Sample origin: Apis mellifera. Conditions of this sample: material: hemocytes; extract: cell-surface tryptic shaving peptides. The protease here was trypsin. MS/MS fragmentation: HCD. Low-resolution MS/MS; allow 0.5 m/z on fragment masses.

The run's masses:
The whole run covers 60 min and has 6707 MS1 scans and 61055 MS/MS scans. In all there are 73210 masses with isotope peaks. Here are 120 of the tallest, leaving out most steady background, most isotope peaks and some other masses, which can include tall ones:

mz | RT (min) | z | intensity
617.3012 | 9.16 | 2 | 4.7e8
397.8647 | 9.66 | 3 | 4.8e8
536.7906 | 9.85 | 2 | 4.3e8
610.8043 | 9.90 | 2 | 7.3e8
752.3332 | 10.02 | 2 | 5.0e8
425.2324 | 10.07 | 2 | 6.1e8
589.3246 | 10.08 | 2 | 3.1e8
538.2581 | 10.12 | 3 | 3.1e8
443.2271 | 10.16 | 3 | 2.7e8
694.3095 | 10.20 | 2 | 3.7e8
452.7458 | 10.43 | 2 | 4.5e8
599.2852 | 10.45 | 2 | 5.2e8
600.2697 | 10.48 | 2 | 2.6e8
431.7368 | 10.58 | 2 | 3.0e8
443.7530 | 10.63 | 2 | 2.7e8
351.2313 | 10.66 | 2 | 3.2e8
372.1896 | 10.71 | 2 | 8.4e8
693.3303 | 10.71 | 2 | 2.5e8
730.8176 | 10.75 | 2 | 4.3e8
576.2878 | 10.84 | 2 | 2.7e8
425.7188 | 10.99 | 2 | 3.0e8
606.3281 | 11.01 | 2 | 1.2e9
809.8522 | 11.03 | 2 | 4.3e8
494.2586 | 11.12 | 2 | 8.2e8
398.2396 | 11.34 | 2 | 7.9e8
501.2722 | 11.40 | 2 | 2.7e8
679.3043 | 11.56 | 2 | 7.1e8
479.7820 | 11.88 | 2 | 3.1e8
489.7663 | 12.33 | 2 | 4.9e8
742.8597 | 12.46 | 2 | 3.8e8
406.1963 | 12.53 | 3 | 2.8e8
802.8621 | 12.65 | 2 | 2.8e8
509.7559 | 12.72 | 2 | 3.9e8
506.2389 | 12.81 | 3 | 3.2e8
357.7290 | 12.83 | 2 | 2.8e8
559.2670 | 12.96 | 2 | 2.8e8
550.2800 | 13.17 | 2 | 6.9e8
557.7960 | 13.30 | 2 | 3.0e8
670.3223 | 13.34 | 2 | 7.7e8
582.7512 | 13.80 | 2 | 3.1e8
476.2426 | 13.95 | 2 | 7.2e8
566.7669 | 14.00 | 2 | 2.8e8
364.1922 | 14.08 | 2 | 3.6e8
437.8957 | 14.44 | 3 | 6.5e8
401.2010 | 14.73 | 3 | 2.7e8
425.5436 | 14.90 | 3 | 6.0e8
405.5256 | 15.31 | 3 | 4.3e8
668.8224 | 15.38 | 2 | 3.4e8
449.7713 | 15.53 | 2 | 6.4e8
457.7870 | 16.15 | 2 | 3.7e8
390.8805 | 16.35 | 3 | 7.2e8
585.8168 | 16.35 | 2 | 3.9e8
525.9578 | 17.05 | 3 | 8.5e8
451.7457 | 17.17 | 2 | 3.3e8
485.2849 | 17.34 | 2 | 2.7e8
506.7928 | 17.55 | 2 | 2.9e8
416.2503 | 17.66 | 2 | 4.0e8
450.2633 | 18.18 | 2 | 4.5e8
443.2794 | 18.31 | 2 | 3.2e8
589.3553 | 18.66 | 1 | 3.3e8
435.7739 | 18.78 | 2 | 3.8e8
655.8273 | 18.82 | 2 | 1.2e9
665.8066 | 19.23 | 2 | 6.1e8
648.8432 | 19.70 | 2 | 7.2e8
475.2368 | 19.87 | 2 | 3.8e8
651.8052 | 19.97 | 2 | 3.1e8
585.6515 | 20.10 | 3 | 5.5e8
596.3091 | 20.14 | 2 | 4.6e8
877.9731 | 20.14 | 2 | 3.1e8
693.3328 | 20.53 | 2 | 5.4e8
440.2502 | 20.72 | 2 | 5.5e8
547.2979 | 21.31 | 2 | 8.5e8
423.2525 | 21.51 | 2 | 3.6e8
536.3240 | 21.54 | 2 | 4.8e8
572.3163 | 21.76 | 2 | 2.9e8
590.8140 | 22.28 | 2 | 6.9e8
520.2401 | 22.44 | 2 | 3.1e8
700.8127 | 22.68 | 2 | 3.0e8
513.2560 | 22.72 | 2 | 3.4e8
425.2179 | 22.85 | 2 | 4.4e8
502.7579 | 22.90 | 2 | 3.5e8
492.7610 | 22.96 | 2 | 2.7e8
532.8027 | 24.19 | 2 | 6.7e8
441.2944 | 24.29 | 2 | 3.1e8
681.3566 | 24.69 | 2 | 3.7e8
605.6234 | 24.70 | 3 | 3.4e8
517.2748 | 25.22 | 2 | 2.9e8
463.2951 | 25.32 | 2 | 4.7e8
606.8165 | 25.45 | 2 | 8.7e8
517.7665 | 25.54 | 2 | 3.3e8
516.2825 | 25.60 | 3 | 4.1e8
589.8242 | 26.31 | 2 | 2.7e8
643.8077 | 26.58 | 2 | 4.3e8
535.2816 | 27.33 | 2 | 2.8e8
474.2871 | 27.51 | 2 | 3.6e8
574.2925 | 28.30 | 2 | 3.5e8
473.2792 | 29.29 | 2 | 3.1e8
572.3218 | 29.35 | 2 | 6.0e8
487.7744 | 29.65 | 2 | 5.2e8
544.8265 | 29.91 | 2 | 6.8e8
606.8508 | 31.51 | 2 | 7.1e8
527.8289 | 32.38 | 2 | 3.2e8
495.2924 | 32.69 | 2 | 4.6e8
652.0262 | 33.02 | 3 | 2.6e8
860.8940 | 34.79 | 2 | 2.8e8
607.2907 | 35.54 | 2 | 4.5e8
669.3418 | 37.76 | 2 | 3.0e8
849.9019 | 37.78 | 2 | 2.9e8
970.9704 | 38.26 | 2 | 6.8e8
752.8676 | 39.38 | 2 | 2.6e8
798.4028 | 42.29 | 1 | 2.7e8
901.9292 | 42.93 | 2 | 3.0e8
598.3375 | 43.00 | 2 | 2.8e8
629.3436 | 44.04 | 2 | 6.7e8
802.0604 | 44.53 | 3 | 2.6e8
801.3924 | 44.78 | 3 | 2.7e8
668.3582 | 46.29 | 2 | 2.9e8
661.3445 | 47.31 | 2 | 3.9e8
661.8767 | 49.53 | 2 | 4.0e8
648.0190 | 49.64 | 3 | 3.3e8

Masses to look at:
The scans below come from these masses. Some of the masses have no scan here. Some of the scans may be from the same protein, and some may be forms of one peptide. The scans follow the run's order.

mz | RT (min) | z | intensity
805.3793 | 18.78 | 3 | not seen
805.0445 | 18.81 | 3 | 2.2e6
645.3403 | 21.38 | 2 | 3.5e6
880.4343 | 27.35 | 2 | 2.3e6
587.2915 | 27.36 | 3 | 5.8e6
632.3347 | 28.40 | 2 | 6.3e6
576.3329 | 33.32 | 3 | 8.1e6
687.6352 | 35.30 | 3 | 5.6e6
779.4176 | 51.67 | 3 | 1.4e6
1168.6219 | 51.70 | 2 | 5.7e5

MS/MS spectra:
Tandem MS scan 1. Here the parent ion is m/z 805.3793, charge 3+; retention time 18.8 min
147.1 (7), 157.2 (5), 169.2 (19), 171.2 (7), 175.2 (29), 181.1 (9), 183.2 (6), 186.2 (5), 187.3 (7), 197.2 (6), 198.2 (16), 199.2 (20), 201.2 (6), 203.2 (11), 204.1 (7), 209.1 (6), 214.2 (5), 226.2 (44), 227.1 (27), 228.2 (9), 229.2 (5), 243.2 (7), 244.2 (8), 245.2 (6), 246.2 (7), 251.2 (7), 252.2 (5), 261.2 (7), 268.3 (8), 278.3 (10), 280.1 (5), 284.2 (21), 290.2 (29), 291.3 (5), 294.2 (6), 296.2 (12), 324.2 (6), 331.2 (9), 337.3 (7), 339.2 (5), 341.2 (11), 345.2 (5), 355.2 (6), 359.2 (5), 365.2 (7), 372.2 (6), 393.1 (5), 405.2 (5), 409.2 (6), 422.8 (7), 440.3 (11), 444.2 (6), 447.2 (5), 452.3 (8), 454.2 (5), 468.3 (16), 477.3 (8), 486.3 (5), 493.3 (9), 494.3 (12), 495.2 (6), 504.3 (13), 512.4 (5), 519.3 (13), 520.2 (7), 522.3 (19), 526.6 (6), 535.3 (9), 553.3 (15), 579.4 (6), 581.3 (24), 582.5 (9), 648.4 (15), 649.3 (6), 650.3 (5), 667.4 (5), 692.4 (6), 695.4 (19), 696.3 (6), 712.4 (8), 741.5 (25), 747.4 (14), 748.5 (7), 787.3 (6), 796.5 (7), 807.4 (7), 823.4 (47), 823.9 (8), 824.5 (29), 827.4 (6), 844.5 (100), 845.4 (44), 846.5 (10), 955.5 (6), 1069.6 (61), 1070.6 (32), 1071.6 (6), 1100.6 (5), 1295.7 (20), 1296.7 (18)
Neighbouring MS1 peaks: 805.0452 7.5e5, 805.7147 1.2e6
Identified fragments:
157.2: y1-H2O+
175.2: y1+
203.2: b2+
290.2: y2+
331.2: b3+
405.2: y3+
422.8: y7++
440.3: a4+
468.3: b4+
519.3: y4+
535.3: y9++
553.3: a5+
581.3: b5+
582.5: b5+ iso1
648.4: y5+
649.3: y5+ iso1
695.4: b6+
696.3: b6+ iso1
712.4: b13-H2O++
747.4: y6+
748.5: y6+ iso1
823.4: b7+
827.4: y7-NH3+
844.5: y7+
845.4: y7+ iso1
955.5: y8-NH3+
1069.6: y9+
1070.6: y9+ iso1
1100.6: b10-H2O+
1295.7: y11+
1296.7: y11+ iso1
Assignment: MAQHLNQPPTPEPQPVENDDR picked at isotope +1
P(correct): 99%
Protein: Zinc finger matrin-type protein CG9776 isoform X1 (100578159, A0A7M7H432)

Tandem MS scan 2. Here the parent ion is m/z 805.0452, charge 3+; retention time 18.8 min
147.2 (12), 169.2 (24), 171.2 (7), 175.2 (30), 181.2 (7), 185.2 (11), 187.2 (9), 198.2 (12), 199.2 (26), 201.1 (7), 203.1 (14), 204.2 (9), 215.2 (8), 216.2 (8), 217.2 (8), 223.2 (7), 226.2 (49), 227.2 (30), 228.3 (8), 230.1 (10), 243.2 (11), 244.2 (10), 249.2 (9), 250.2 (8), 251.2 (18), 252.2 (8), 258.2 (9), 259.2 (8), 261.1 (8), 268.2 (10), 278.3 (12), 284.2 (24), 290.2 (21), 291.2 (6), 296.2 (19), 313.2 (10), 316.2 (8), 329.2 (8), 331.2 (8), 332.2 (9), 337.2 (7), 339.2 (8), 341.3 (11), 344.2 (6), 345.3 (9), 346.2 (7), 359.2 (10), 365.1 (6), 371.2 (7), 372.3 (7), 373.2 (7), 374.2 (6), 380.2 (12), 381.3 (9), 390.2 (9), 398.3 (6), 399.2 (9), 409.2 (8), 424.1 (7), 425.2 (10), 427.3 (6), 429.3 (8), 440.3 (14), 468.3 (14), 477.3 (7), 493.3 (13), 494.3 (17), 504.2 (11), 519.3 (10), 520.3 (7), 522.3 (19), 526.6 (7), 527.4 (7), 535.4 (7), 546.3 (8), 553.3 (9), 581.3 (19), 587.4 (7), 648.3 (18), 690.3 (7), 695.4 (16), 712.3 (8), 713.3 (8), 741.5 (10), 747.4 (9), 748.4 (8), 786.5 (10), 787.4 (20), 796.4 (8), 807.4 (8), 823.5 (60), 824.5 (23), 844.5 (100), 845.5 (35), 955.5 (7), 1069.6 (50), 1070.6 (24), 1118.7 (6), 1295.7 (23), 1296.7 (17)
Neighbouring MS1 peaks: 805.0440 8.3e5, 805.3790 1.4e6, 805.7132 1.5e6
Identified fragments:
175.2: y1+
185.2: b2-H2O+
203.1: b2+
290.2: y2+
313.2: b3-H2O+
331.2: b3+
440.3: a4+
468.3: b4+
519.3: y4+
535.4: y9++
581.3: b5+
648.3: y5+
695.4: b6+
747.4: y6+
823.5: b7+
824.5: b7+ iso1
844.5: y7+
845.5: y7+ iso1
955.5: y8-NH3+
1069.6: y9+
1070.6: y9+ iso1
1118.7: b10+
1295.7: y11+
1296.7: y11+ iso1
Assignment: MAQHLNQPPTPEPQPVENDDR
P(correct): 99%
Protein: Zinc finger matrin-type protein CG9776 isoform X1 (100578159, A0A7M7H432)

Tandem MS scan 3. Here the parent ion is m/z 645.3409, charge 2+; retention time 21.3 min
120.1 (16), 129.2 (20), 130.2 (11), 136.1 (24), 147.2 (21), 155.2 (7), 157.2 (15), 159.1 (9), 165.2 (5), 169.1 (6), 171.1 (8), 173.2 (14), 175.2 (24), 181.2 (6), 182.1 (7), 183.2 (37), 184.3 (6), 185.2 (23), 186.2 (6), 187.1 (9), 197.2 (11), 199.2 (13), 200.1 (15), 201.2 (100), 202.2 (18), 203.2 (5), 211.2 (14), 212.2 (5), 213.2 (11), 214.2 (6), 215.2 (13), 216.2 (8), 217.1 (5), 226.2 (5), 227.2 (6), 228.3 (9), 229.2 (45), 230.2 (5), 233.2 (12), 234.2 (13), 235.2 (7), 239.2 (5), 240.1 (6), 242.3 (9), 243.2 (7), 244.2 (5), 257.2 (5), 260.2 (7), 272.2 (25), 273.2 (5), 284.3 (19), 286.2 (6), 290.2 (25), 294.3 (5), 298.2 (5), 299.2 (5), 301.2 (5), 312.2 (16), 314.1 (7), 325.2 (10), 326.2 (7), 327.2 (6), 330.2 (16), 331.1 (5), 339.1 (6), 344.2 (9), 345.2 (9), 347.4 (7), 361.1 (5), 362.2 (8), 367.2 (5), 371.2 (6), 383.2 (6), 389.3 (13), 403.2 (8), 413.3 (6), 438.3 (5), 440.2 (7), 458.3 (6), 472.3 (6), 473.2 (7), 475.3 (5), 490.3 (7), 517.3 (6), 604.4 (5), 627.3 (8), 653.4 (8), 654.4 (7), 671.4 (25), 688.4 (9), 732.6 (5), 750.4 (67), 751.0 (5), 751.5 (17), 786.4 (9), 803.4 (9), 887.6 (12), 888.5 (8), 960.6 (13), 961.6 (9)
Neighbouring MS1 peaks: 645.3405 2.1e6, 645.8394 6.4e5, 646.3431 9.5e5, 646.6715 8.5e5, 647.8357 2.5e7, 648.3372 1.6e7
Identified fragments:
129.2: y1-H2O+
136.1: immonium Y
147.2: y1+
201.2: a2+
211.2: b2-H2O+
229.2: b2+
234.2: y2+
312.2: b3-H2O+
330.2: b3+
344.2: y3-H2O+
362.2: y3+
490.3: y4+
653.4: y5+
750.4: y6+
960.6: y8+
961.6: y8+ iso1
Assignment: DITPLPYQQSK
P(correct): 99%
Protein: Zinc finger matrin-type protein CG9776 isoform X1 (100578159, A0A7M7H432)

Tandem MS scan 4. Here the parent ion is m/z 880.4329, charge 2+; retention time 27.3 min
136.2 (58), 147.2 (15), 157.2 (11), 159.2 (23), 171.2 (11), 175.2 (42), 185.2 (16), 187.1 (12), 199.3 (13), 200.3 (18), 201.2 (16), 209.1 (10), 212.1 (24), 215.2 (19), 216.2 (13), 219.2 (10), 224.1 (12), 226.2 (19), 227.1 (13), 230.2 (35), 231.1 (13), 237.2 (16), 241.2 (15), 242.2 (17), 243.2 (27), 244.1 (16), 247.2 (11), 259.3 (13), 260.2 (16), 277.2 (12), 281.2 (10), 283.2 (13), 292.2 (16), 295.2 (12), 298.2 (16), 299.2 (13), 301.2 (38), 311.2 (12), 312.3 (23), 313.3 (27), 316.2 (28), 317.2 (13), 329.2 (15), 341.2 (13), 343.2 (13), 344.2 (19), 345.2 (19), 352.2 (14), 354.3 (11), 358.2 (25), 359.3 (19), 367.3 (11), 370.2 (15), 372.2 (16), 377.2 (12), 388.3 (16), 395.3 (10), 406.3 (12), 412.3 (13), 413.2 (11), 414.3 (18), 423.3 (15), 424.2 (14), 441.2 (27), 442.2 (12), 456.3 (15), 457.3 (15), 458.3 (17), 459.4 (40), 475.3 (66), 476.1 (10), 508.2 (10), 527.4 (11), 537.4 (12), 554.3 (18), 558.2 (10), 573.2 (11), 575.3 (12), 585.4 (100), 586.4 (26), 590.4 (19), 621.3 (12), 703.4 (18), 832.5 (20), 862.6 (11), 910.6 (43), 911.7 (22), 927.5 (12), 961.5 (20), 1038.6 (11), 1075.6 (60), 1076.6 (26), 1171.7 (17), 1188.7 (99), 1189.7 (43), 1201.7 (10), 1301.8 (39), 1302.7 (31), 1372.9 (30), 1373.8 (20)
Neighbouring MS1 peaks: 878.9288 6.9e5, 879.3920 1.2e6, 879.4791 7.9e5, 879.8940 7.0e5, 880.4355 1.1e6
Identified fragments:
136.2: immonium Y
157.2: y1-H2O+
159.2: b2+
175.2: y1+
242.2: b3-H2O+
260.2: b3+
295.2: y2-NH3+
312.3: y2+
370.2: b4-H2O+
388.3: b4+
457.3: y3-H2O+
458.3: y3-NH3+
459.4: b5+
475.3: y3+
476.1: y3+ iso1
554.3: b6-H2O+
590.4: y4+
703.4: y5+
832.5: y6+
910.6: b9-H2O+
911.7: b9-H2O+ iso1
961.5: y7+
1075.6: y8+
1076.6: y8+ iso1
1171.7: y9-NH3+
1188.7: y9+
1189.7: y9+ iso1
1301.8: y10+
1302.7: y10+ iso1
1372.9: y11+
1373.8: y11+ iso1
Assignment: ASTQAILNEEIDYHR
P(correct): 99%
Protein: Zinc finger matrin-type protein CG9776 isoform X1 (100578159, A0A7M7H432)

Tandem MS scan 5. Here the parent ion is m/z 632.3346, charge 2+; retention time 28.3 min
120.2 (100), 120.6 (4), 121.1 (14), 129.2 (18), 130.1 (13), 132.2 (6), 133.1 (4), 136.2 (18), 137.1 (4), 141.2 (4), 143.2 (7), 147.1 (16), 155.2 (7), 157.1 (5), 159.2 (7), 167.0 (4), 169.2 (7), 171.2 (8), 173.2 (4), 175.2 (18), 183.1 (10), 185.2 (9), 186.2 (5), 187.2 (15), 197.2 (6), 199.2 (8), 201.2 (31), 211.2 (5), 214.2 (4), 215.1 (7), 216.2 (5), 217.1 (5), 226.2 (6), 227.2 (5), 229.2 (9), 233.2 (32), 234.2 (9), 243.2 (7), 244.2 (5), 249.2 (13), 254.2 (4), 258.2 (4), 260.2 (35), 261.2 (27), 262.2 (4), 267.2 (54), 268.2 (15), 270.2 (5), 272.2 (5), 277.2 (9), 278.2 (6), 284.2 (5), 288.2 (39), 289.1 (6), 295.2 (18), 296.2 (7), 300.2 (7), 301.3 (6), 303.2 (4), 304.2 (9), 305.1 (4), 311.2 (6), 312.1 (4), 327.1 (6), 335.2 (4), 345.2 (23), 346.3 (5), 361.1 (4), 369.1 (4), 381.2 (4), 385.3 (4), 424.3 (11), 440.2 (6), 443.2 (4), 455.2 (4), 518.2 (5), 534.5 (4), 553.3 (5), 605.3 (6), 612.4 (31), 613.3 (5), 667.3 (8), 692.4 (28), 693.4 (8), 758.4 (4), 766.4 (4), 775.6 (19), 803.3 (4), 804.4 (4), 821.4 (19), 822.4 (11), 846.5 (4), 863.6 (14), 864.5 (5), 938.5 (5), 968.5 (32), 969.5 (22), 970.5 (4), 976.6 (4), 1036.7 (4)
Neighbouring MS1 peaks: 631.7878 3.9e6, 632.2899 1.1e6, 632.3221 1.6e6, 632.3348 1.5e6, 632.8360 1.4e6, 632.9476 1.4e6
Identified fragments:
129.2: y1-H2O+
136.2: immonium Y
147.1: y1+
201.2: a2+
211.2: b2-H2O+
229.2: b2+
345.2: y3+
612.4: y6+
613.3: y6+ iso1
758.4: y7-NH3+
775.6: y7+
938.5: y8+
Assignment: EVPYYPGLPTK
P(correct): 75%
Also possible: EVPYYPGLTPK (10%)
Protein: Zinc finger matrin-type protein CG9776 isoform X1 (100578159, A0A7M7H432), if the peptide is right

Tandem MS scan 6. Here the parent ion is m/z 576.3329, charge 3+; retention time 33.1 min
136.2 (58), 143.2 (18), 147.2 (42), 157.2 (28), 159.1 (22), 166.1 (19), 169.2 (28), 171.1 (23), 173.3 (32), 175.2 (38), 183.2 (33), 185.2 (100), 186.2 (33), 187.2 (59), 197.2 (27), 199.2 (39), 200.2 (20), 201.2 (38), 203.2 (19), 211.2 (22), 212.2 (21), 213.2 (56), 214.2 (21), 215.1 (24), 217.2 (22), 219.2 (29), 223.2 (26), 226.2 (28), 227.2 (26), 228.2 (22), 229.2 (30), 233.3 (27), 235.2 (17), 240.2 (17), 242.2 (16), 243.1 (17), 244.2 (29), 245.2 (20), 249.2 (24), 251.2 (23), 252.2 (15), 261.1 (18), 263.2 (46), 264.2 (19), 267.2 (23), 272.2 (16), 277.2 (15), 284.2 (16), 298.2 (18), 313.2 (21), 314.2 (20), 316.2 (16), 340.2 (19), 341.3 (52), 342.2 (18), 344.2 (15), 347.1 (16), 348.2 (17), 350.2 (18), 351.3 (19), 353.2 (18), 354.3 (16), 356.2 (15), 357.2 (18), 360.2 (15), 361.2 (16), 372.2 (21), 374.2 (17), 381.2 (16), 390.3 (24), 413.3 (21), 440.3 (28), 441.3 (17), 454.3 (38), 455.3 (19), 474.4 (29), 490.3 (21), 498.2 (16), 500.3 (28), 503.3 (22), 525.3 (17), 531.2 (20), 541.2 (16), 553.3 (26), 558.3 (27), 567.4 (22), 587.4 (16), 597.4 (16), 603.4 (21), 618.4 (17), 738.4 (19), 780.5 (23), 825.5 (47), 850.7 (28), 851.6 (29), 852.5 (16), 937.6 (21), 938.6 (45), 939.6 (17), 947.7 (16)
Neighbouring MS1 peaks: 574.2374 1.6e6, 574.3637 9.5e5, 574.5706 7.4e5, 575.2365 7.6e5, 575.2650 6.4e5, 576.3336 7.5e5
Identified fragments:
147.2: y1+
197.2: b2+
361.2: y3+
440.3: b4+
474.4: y9++
498.2: y4+
553.3: b5+
597.4: y5+
780.5: b7+
850.7: y8+
947.7: y9+
Assignment: VPNEIINPPGVVHITK
P(correct): 90%
Protein: Zinc finger matrin-type protein CG9776 isoform X1 (100578159, A0A7M7H432)

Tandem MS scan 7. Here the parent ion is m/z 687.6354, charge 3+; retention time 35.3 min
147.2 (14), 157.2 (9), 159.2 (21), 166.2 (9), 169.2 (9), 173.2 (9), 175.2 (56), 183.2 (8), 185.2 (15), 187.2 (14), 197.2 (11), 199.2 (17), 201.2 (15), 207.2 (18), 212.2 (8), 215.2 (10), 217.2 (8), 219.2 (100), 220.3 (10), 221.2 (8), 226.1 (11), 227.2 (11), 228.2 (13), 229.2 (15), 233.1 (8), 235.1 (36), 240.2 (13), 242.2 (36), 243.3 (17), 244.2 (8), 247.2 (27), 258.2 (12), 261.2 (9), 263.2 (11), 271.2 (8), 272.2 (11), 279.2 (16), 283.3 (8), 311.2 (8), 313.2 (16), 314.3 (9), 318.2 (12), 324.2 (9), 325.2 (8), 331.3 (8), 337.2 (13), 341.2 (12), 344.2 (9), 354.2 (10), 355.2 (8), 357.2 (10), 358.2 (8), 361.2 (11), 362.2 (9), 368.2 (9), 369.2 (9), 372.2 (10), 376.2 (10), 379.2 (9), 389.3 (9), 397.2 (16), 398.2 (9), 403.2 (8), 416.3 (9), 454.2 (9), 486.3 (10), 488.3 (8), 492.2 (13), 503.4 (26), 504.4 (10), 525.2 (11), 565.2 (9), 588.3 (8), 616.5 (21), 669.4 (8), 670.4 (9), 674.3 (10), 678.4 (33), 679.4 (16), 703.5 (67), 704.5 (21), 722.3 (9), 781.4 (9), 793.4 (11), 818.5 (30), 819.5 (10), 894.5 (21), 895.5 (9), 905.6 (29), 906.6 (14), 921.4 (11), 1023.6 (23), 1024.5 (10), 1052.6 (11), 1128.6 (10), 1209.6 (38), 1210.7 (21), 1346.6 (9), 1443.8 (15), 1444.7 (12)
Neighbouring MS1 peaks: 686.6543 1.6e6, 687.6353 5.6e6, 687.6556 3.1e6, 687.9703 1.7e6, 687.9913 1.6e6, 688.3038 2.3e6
Identified fragments:
159.2: immonium W
175.2: y1+
219.2: a2+
229.2: b2-H2O+
247.2: b2+
272.2: y2-H2O+
361.2: y3+
376.2: b3+
486.3: b4-H2O+
492.2: y4+
678.4: y5+
679.4: y5+ iso1
722.3: y11++
793.4: y6+
894.5: y7+
895.5: y7+ iso1
1023.6: y8+
1024.5: y8+ iso1
1209.6: y9+
1210.7: y9+ iso1
1346.6: y10+
1443.8: y11+
1444.7: y11+ iso1
Assignment: FVEQNPHWETDWMADR
P(correct): 99%
Protein: Zinc finger matrin-type protein CG9776 isoform X1 (100578159, A0A7M7H432)

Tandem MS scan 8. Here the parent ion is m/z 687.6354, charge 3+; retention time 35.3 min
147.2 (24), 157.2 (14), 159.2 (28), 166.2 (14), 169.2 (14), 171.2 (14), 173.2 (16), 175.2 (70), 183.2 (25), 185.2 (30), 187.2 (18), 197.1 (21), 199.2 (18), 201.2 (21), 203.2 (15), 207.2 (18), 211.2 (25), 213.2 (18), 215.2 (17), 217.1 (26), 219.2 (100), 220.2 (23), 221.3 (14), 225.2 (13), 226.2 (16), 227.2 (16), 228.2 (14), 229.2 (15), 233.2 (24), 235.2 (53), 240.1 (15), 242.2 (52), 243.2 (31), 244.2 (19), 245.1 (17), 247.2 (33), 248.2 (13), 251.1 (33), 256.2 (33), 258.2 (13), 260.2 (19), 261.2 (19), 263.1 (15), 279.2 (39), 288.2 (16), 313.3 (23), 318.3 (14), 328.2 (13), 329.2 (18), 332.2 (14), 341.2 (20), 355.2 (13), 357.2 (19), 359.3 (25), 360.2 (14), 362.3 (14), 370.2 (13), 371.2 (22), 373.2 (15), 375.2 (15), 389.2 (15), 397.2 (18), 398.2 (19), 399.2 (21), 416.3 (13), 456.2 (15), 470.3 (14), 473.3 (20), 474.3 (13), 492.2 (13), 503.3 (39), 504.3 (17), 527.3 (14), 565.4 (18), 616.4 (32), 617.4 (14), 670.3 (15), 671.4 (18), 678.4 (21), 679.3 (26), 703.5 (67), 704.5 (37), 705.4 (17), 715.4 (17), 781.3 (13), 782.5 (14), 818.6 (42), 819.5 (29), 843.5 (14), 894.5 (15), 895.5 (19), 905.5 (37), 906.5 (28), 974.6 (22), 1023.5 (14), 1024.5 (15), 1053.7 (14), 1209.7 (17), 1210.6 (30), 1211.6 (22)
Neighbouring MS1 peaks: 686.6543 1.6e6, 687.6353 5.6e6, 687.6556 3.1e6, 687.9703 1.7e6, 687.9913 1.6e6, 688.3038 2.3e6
Same precursor as scan 7 and at about the same time. Recurring here: that scan's b2+, y1+, y4+, y5+, y7+ and y8+.
Identified fragments:
159.2: immonium W
175.2: y1+
219.2: a2+
229.2: b2-H2O+
247.2: b2+
492.2: y4+
678.4: y5+
715.4: b6+
843.5: y13++
894.5: y7+
1023.5: y8+
Assignment: FVEQNPHWETDWMADR
P(correct): 99%
Protein: Zinc finger matrin-type protein CG9776 isoform X1 (100578159, A0A7M7H432)

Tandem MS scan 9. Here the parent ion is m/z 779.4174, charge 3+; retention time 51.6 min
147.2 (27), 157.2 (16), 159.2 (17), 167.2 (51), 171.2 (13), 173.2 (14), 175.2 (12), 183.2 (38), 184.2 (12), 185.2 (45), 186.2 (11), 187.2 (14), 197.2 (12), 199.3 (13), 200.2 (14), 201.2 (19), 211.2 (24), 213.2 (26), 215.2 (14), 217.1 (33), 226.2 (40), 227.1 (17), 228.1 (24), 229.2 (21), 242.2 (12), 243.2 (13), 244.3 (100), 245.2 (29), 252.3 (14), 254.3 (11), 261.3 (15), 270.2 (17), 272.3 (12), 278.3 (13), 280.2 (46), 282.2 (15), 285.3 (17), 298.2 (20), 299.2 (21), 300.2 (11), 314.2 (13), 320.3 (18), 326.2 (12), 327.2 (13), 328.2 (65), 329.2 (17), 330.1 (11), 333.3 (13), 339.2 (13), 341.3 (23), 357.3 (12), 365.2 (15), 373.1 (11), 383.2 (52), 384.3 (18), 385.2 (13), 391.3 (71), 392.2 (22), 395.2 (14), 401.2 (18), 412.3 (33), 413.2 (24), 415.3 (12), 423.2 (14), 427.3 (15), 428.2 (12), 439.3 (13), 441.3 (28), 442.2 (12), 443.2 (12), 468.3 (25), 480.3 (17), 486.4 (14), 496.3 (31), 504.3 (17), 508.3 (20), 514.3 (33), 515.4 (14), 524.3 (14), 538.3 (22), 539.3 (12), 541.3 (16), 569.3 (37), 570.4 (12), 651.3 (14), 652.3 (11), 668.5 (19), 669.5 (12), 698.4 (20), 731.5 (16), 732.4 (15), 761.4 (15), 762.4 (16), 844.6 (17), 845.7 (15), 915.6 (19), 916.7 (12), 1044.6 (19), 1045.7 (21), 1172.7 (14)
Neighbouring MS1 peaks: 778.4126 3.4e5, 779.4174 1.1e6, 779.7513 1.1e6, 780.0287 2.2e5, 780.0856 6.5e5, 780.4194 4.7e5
Identified fragments:
147.2: y1+
217.1: b2+
226.2: y2-H2O+
244.3: y2+
314.2: b3+
383.2: b4-H2O+
384.3: b4-H2O+ iso1
391.3: y3+
392.2: y3+ iso1
401.2: b4+
486.4: y4-H2O+ or a5+
496.3: b5-H2O+
504.3: y4+
514.3: b5+
515.4: b5+ iso1
731.5: y6+
844.6: y7+
915.6: y8+
916.7: y8+ iso1
1044.6: y9+
1172.7: y10+
Assignment: TDPSIPLPDDLQEALNIIFPK
P(correct): 99%
Protein: Zinc finger matrin-type protein CG9776 isoform X1 (100578159, A0A7M7H432)

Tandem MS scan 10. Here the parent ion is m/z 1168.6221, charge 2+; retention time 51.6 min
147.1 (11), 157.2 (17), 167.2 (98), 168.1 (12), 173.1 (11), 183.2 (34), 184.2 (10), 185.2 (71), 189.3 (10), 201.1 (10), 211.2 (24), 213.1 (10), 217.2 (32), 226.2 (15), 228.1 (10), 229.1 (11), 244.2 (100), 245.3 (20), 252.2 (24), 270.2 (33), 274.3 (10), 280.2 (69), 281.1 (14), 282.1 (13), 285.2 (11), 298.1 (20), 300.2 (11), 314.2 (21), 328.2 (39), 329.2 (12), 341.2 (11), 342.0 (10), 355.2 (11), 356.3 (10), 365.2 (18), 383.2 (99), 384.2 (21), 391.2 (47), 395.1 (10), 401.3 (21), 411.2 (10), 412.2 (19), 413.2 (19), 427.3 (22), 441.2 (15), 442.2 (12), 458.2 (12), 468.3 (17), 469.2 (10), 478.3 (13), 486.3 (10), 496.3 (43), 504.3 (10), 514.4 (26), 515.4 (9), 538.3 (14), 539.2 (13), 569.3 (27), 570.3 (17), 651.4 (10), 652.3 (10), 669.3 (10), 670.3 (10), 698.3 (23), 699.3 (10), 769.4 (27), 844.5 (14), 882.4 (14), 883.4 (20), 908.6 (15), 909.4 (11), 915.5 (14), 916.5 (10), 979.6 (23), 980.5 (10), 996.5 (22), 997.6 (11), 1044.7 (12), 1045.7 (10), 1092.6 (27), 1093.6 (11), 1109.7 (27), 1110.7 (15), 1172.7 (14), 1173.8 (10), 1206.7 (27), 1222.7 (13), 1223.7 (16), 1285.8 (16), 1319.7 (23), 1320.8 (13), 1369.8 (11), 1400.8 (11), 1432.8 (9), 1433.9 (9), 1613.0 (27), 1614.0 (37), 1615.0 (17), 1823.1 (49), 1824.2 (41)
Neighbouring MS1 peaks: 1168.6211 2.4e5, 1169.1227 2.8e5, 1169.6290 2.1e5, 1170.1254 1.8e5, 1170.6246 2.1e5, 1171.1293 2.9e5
The same neutral mass as scan 9, at another charge and at about the same time. Recurring here: that scan's y1+, y2+, y3+, y4+, y7+, y8+, y9+ and y10+.
Identified fragments:
147.1: y1+
189.3: a2+
217.2: b2+
226.2: y2-H2O+
244.2: y2+
314.2: b3+
383.2: b4-H2O+
384.2: b4-H2O+ iso1
391.2: y3+
401.3: b4+
486.3: a5+ or y4-H2O+
496.3: b5-H2O+
504.3: y4+
514.4: b5+
515.4: b5+ iso1
844.5: y7+
908.6: a9+
915.5: y8+
916.5: y8+ iso1
1044.7: y9+
1045.7: y9+ iso1
1172.7: y10+
1173.8: y10+ iso1
1285.8: y11+
1400.8: y12+
1613.0: y14+
1823.1: y16+
1824.2: y16+ iso1
Assignment: TDPSIPLPDDLQEALNIIFPK
P(correct): 99%
Protein: Zinc finger matrin-type protein CG9776 isoform X1 (100578159, A0A7M7H432)

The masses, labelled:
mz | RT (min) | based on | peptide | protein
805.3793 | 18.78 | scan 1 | MAQHLNQPPTPEPQPVENDDR picked at isotope +1 | Zinc finger matrin-type protein CG9776 isoform X1 (A0A7M7H432)
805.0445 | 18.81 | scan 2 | MAQHLNQPPTPEPQPVENDDR | Zinc finger matrin-type protein CG9776 isoform X1 (A0A7M7H432)
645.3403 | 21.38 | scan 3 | DITPLPYQQSK | Zinc finger matrin-type protein CG9776 isoform X1 (A0A7M7H432)
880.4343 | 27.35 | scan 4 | ASTQAILNEEIDYHR | Zinc finger matrin-type protein CG9776 isoform X1 (A0A7M7H432)
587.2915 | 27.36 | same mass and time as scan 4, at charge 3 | ASTQAILNEEIDYHR | Zinc finger matrin-type protein CG9776 isoform X1 (A0A7M7H432)
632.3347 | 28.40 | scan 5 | EVPYYPGLPTK (uncertain) | Zinc finger matrin-type protein CG9776 isoform X1 (A0A7M7H432), if the peptide is right
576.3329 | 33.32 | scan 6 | VPNEIINPPGVVHITK | Zinc finger matrin-type protein CG9776 isoform X1 (A0A7M7H432)
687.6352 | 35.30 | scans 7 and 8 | FVEQNPHWETDWMADR | Zinc finger matrin-type protein CG9776 isoform X1 (A0A7M7H432)
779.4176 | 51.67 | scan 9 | TDPSIPLPDDLQEALNIIFPK | Zinc finger matrin-type protein CG9776 isoform X1 (A0A7M7H432)
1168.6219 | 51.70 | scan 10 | TDPSIPLPDDLQEALNIIFPK | Zinc finger matrin-type protein CG9776 isoform X1 (A0A7M7H432)

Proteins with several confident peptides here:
- Scans 1, 2, 3, 4, 6, 7, 8, 9 and 10: 6 peptides of Zinc finger matrin-type protein CG9776 isoform X1 (100578159, A0A7M7H432). These scans cover residues 463-478, 560-574, 584-604, 886-896, 903-918 and 1155-1175 of its 1244 residues. Scan 5 may belong here too.